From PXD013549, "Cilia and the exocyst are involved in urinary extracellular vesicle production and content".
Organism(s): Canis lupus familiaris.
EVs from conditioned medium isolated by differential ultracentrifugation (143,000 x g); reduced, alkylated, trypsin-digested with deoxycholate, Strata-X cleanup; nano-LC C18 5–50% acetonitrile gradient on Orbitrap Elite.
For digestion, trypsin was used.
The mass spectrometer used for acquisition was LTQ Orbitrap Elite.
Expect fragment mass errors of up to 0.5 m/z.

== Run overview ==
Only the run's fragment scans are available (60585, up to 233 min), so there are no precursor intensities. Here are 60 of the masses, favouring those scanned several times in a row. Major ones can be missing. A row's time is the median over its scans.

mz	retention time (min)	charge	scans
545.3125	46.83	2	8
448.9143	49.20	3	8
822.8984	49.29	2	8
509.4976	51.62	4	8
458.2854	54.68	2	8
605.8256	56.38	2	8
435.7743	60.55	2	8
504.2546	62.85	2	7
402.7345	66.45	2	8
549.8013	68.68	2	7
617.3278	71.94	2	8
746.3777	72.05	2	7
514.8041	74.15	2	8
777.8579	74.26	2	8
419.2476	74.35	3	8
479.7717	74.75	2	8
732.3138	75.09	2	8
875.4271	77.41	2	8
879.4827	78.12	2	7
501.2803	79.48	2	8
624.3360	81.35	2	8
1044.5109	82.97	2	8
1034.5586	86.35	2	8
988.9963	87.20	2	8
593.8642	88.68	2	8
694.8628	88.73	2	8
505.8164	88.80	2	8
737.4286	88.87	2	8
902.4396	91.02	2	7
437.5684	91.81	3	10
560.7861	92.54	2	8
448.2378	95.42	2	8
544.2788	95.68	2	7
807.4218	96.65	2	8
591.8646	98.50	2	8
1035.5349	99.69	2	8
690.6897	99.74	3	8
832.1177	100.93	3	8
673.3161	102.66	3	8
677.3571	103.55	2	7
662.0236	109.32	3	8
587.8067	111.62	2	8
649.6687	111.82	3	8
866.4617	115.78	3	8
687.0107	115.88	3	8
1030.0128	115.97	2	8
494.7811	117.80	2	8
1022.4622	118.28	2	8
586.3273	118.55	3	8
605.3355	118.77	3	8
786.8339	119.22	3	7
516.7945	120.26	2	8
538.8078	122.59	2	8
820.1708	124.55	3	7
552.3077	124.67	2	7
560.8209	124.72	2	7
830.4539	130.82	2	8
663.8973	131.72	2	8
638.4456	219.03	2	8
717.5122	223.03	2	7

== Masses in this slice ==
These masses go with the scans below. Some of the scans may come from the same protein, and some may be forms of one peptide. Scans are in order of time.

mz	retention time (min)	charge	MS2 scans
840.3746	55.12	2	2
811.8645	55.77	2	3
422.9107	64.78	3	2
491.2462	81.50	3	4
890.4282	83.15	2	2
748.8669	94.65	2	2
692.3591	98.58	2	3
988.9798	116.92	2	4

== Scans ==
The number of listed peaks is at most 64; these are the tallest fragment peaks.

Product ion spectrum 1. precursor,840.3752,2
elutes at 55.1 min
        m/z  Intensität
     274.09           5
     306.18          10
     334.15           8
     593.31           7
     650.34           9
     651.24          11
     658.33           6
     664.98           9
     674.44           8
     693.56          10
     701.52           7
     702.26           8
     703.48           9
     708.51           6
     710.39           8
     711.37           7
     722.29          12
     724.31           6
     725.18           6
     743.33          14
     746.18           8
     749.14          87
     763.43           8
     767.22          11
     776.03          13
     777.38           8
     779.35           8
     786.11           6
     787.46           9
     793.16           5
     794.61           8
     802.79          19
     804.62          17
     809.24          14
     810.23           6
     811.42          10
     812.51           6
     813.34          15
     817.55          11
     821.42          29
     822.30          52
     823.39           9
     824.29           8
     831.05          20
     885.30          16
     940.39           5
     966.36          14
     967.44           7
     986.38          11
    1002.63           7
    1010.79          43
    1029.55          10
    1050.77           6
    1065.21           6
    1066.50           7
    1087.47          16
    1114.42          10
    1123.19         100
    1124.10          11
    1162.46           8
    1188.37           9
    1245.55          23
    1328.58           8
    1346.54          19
Peptide candidates:
#1 [Carbamidomethyl]-LYTGTTTYAC[Carbamidomethyl]C[Carbamidomethyl]SPK	65%
From: NPC1 like intracellular cholesterol transporter 1 (NPC1L1, A0A8C0TPF8), if the peptide is right
Peak labels: 1245.55: y11, 1346.54: y12, 1087.47: y9, 885.30: y7, 722.29: y6, 651.24: y5, 986.38: y8, 1029.55: b9, 306.18: a2, 1188.37: y10, 1328.58: y12-H2O, 777.38: b7-H2O, 334.15: b2, 593.31: b5, 940.39: b8-H2O

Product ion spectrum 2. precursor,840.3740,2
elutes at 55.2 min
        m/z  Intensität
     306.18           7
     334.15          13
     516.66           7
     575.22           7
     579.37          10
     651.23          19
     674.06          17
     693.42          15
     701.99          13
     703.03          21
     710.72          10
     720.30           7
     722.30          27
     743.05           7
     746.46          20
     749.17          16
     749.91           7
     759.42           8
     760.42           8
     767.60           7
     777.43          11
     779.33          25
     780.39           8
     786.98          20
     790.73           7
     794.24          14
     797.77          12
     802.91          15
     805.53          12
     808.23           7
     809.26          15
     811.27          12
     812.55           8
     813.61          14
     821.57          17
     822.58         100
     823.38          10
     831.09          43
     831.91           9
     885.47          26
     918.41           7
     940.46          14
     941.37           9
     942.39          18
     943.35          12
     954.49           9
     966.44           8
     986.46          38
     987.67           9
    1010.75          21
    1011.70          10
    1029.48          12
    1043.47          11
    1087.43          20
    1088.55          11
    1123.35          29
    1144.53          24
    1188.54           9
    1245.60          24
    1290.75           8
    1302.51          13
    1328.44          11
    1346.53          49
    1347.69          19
Peptide candidates:
#1 [Carbamidomethyl]-LYTGTTTYAC[Carbamidomethyl]C[Carbamidomethyl]SPK	45%
From: NPC1 like intracellular cholesterol transporter 1 (NPC1L1, A0A8C0TPF8), if the peptide is right
Peak labels: 1346.53: y12, 831.09: precursor-H2O^2, 986.46: y8, 722.30: y6, 885.47: y7, 1245.60: y11, 1087.43: y9, 1347.69: y12 M+1, 651.23: y5, 674.06: y12^2, 940.46: b8-H2O, 334.15: b2, 1029.48: b9, 1088.55: y9 M+1, 777.43: b7-H2O, 941.37: b8-H2O M+1, 1188.54: y10, 575.22: b5-H2O, 306.18: a2

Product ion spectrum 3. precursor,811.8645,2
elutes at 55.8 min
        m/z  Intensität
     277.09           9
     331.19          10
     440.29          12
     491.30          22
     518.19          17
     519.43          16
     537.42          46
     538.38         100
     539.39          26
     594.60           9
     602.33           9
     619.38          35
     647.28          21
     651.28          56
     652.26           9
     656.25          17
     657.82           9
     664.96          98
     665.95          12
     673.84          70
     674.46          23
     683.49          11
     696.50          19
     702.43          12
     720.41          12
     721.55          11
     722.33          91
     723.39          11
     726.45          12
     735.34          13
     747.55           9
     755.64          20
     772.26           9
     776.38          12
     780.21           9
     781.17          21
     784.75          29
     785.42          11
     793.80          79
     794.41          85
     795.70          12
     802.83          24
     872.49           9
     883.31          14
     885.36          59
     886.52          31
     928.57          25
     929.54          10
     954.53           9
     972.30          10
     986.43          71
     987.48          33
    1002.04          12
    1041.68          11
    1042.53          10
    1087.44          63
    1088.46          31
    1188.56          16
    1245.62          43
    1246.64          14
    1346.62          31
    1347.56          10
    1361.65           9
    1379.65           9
Peptide candidates:
#1 LYTGTTTYAC[Carbamidomethyl]C[Carbamidomethyl]SPK	99%
From: NPC1 like intracellular cholesterol transporter 1 (NPC1L1, A0A8C0TPF8)
Peak labels: 722.33: y6, 986.43: y8, 673.84: y12^2, 1087.44: y9, 885.36: y7, 651.28: y5, 1245.62: y11, 619.38: b6-H2O, 987.48: y8 M+1, 1346.62: y12, 1088.46: y9 M+1, 886.52: y7 M+1, 802.83: precursor-H2O^2, 491.30: y4, 755.64: y13^2, 1188.56: y10, 1246.64: y11 M+1, 720.41: b7-H2O, 723.39: y6 M+1, 331.19: y3, 1347.56: y12 M+1, 1361.65: b12-H2O, 277.09: b2, 652.26: y5 M+1, 1379.65: b12, 954.53: b9-H2O

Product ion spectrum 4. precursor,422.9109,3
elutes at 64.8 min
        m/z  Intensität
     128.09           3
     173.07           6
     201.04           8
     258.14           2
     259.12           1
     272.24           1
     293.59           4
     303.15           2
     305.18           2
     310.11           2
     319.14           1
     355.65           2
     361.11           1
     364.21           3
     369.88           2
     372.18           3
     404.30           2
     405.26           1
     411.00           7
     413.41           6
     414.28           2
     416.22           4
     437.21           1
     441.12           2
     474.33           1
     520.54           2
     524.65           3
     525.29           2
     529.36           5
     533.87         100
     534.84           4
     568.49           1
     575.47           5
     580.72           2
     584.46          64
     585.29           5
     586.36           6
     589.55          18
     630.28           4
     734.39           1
Peptide candidates:
#1 VTGEHLTLLQR	99%
From: NPC1 like intracellular cholesterol transporter 1 (NPC1L1, A0A8C0TPF8)
Peak labels: 533.87: y9^2, 584.46: y10^2, 201.04: b2, 173.07: a2, 529.36: y4, 416.22: y3, 630.28: y5, 372.18: y6^2, 258.14: b3, 369.88: b7^2

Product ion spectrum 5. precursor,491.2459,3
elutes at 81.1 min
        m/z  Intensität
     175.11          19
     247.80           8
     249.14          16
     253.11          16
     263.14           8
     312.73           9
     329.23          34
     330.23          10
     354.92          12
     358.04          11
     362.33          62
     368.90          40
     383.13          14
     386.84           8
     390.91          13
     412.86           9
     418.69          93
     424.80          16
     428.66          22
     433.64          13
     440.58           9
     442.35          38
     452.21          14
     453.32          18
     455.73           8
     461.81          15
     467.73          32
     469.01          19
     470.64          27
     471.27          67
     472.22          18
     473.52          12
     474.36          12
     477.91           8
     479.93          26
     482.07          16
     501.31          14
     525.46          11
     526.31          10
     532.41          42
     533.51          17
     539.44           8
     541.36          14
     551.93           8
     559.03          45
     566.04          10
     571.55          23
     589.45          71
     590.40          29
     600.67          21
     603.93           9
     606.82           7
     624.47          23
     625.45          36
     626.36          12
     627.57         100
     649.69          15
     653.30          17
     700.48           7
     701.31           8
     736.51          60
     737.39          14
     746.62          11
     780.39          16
Peptide candidates:
#1 AFHDQHFGPFLR	99%
From: NPC1 like intracellular cholesterol transporter 1 (NPC1L1, A0A8C0TPF8)
Peak labels: 627.57: y10^2, 418.69: y10^3, 589.45: y5, 471.27: b4, 736.51: y6, 559.03: y9^2, 532.41: y4, 368.90: y6^2 or b6^2, 442.35: b7^2, 467.73: y11^3, 590.40: y5 M+1, 175.11: y1, 472.22: b4 M+1, 533.51: y4 M+1, 501.31: y8^2, 737.39: y6 M+1, 701.31: y11^2

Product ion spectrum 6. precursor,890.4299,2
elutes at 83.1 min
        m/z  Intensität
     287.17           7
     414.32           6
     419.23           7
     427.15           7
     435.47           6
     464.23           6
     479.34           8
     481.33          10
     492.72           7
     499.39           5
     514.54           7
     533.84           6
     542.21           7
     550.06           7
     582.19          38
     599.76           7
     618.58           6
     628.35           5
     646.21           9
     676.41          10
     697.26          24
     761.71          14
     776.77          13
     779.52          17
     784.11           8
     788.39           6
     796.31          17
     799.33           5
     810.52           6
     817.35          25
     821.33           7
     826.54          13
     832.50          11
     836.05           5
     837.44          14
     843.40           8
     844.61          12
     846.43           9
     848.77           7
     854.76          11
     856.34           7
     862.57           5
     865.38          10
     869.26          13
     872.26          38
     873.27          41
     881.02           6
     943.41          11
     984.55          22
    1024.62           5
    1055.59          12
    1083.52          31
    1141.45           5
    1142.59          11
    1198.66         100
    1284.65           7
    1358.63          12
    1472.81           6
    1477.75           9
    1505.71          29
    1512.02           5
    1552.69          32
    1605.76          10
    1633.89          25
Peptide candidates:
#1 ARPPSEAQFVDC[Carbamidomethyl]FQK	99%
From: Epidermal growth factor receptor kinase substrate 8-like protein 2 (A0A8C0SER6)
Peak labels: 1198.66: b11, 582.19: y4, 1552.69: y13, 1083.52: b10, 1505.71: b13, 817.35: b14^2, 1633.89: b14, 697.26: y5, 984.55: b9, 796.31: y6, 837.44: b8, 776.77: y13^2, 1055.59: a10, 1358.63: y11 or b12, 943.41: y7, 1142.59: y9, 1605.76: a14, 481.33: a5, 1477.75: a13, 419.23: b8^2, 492.72: b9^2

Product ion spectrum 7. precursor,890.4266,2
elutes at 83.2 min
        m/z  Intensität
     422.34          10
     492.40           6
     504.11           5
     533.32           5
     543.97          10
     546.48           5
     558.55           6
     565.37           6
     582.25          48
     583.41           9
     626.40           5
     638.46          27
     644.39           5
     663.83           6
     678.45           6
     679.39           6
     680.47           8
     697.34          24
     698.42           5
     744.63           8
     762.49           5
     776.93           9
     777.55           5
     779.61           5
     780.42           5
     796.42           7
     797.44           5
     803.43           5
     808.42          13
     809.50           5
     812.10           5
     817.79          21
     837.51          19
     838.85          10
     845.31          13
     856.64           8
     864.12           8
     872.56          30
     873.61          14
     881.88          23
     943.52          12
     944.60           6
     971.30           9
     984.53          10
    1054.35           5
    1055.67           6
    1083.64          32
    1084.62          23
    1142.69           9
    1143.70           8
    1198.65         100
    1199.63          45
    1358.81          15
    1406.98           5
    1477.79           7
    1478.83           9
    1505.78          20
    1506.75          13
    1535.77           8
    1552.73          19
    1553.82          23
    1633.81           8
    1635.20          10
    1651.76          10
Same precursor as scan 6 and at about the same time. The peaks in common include scan 6's b14, y4, y5, y6, y7, y9, y13 and y13^2.
Peptide candidates:
#1 ARPPSEAQFVDC[Carbamidomethyl]FQK	99%
From: Epidermal growth factor receptor kinase substrate 8-like protein 2 (A0A8C0SER6)
Peak labels: 1198.65: b11, 582.25: y4, 1199.63: b11 M+1, 1083.64: b10, 638.46: b6, 697.34: y5, 1084.62: b10 M+1, 1553.82: y13 M+1, 1505.78: b13, 1552.73: y13, 837.51: b8, 1358.81: y11 or b12, 1506.75: b13 M+1, 943.52: y7, 984.53: b9, 422.34: y3 or b4, 1142.69: y9, 583.41: y4 M+1, 776.93: y13^2, 1535.77: y13-NH3, 1143.70: y9 M+1, 1633.81: b14, 1477.79: a13, 796.42: y6, 492.40: b5-NH3, 944.60: y7 M+1, 1055.67: a10, 565.37: y4-NH3, 698.42: y5 M+1

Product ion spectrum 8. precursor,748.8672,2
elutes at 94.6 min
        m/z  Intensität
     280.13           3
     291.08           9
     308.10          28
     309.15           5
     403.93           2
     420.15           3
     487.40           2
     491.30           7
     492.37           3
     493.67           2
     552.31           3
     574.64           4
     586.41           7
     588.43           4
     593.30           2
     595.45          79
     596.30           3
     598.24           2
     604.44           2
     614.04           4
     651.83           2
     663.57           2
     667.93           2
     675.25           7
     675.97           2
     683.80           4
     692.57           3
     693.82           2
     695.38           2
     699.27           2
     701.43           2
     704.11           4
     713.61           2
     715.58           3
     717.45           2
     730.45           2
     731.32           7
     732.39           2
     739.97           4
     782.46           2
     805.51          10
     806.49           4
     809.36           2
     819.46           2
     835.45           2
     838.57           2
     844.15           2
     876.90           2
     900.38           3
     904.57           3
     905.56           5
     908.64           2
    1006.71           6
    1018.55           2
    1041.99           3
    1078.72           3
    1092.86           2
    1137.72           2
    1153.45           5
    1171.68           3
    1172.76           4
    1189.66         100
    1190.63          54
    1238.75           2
Peptide candidates:
#1 FC[Carbamidomethyl]PSTVNSLAC[Carbamidomethyl]LK	99%
From: NPC1 like intracellular cholesterol transporter 1 (NPC1L1, A0A8C0TPF8)
Peak labels: 1189.66: y11, 595.45: y11^2, 1190.63: y11 M+1, 308.10: b2, 805.51: y7, 291.08: b2-NH3, 491.30: y4, 739.97: precursor-H2O^2, 1171.68: y11-H2O, 904.57: y8, 280.13: a2, 420.15: y3, 593.30: b5, 604.44: y5

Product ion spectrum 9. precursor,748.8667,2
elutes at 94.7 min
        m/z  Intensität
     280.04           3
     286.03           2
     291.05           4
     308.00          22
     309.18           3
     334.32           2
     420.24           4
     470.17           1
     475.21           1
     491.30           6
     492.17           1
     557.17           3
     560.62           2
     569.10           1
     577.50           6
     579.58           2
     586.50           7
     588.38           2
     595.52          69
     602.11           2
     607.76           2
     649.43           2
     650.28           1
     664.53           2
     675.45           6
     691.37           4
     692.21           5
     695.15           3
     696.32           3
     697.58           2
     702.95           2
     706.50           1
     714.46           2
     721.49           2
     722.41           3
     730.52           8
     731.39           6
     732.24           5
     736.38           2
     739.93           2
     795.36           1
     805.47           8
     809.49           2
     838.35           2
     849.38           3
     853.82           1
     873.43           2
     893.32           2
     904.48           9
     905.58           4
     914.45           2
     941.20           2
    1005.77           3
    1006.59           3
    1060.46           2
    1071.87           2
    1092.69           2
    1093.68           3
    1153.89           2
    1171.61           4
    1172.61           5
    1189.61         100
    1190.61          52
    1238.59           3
Same precursor as scan 8 and at about the same time. Recurring here: scan 8's b2, y3, y4, y7, y8, y11 and y11^2.
Peptide candidates:
#1 FC[Carbamidomethyl]PSTVNSLAC[Carbamidomethyl]LK	99%
From: NPC1 like intracellular cholesterol transporter 1 (NPC1L1, A0A8C0TPF8)
Peak labels: 1189.61: y11, 595.52: y11^2, 1190.61: y11 M+1, 308.00: b2, 904.48: y8, 805.47: y7, 491.30: y4, 675.45: y12^2, 1172.61: y11-NH3, 692.21: b6, 420.24: y3, 291.05: b2-NH3, 1171.61: y11-H2O, 691.37: y6, 905.58: y8 M+1, 1006.59: b9, 280.04: a2, 739.93: precursor-H2O^2

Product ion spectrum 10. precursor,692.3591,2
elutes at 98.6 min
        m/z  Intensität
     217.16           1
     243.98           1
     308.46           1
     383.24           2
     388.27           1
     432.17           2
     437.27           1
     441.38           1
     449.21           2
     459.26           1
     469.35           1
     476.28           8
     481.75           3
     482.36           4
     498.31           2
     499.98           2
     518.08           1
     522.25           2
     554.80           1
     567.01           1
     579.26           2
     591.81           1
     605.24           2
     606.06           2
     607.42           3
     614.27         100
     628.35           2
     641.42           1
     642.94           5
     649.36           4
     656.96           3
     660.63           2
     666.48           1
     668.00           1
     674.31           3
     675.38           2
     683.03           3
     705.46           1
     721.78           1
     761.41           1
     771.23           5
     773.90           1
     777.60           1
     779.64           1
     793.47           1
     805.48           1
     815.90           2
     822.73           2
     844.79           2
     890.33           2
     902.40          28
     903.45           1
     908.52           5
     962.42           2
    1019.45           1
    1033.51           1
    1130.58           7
Peptide candidates:
#1 VGPPMPLSEPGFR	99%
From: Epidermal growth factor receptor kinase substrate 8-like protein 2 (A0A8C0SER6)
Peak labels: 614.27: y11^2, 902.40: y8, 476.28: y4, 1130.58: y10, 642.94: y12^2, 908.52: b9, 482.36: b5, 605.24: y5, 903.45: y8 M+1

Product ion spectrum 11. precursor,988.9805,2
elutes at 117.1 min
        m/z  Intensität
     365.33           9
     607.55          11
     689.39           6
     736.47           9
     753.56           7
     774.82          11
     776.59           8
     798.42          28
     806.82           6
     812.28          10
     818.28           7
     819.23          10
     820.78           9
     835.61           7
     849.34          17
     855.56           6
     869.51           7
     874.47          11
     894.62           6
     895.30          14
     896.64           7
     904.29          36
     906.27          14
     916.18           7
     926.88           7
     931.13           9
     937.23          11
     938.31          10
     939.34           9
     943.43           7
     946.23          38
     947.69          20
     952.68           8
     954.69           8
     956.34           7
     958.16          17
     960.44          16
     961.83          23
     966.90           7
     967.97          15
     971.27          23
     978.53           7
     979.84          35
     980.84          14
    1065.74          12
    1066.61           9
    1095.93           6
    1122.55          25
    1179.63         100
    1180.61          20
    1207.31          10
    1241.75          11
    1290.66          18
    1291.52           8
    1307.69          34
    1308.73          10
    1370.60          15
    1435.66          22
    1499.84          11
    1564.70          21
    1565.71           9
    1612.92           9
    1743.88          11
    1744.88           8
Peptide candidates:
#1 AVLEEQQGGSELEELMSK	99%
From: Epidermal growth factor receptor kinase substrate 8-like protein 2 (A0A8C0SER6)
Peak labels: 1179.63: y11, 904.29: y16^2, 979.84: precursor-H2O^2, 1307.69: y12, 798.42: b7, 1122.55: y10, 1435.66: y13, 1564.70: y14, 1180.61: y11 M+1, 1290.66: y12-NH3, 849.34: y7, 960.44: y8-H2O, 1370.60: b13, 1065.74: y9, 607.55: y5, 1241.75: b12, 1743.88: b16, 1499.84: b14, 1308.73: y12 M+1, 1565.71: y14 M+1, 736.47: y6, 1066.61: y9 M+1, 1612.92: b15, 365.33: y3, 1744.88: b16 M+1, 1291.52: y12-NH3 M+1, 978.53: y8, 855.56: b8, 894.62: b9-H2O

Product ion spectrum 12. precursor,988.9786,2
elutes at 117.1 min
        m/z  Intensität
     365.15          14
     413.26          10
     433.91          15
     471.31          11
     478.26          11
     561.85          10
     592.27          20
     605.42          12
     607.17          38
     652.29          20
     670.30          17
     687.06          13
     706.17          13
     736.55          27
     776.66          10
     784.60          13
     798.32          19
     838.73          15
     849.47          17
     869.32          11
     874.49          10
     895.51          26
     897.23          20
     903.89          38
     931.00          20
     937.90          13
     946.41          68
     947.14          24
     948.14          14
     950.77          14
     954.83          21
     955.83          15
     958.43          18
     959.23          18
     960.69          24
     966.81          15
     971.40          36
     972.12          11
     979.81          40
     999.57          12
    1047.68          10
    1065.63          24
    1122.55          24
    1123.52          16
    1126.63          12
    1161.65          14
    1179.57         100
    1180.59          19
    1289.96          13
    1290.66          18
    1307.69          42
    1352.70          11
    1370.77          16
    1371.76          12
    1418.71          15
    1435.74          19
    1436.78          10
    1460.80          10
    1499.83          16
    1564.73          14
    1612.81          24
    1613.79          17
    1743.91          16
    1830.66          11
The same precursor as scan 11 and at about the same time. Recurring here: that scan's y7, y9, y10, y11, y12, y13, y14 and y16^2.
Peptide candidates:
#1 AVLEEQQGGSELEELMSK	99%
From: Epidermal growth factor receptor kinase substrate 8-like protein 2 (A0A8C0SER6)
Peak labels: 1179.57: y11, 1307.69: y12, 979.81: precursor-H2O^2, 607.17: y5, 903.89: y16^2, 1612.81: b15, 1122.55: y10, 1065.63: y9, 652.29: b6-H2O, 798.32: b7, 1180.59: y11 M+1, 1435.74: y13, 1290.66: y12-NH3, 670.30: b6, 1613.79: b15 M+1, 849.47: y7, 1743.91: b16, 1499.83: b14, 1123.52: y10 M+1, 1370.77: b13, 1418.71: y13-NH3, 1564.73: y14, 365.15: y3, 1371.76: b13 M+1, 999.57: b10, 478.26: y4, 1352.70: b13-H2O, 413.26: b4, 1436.78: y13 M+1, 561.85: y10^2

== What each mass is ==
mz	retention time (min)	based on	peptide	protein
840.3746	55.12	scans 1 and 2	[Carbamidomethyl]-LYTGTTTYAC[Carbamidomethyl]C[Carbamidomethyl]SPK (uncertain)	NPC1L1, if the peptide is right
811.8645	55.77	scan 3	LYTGTTTYAC[Carbamidomethyl]C[Carbamidomethyl]SPK	NPC1L1
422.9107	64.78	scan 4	VTGEHLTLLQR	NPC1L1
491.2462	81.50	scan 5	AFHDQHFGPFLR	NPC1L1
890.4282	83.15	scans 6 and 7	ARPPSEAQFVDC[Carbamidomethyl]FQK	Epidermal growth factor receptor kinase substrate 8-like protein 2 (A0A8C0SER6)
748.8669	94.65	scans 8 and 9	FC[Carbamidomethyl]PSTVNSLAC[Carbamidomethyl]LK	NPC1L1
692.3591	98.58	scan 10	VGPPMPLSEPGFR	Epidermal growth factor receptor kinase substrate 8-like protein 2 (A0A8C0SER6)
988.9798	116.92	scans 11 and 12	AVLEEQQGGSELEELMSK	Epidermal growth factor receptor kinase substrate 8-like protein 2 (A0A8C0SER6)

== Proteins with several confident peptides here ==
- Scans 3, 4, 5, 8 and 9: 4 peptides of NPC1 like intracellular cholesterol transporter 1 (NPC1L1, A0A8C0TPF8). These scans cover residues 66-76, 81-94, 395-406 and 979-991 of its 1325 residues. Scans 1 and 2 may belong here too.
- Scans 6, 7, 10, 11 and 12: 3 peptides of Epidermal growth factor receptor kinase substrate 8-like protein 2 (A0A8C0SER6). These scans cover residues 224-236, 307-321 and 682-699 of its 712 residues.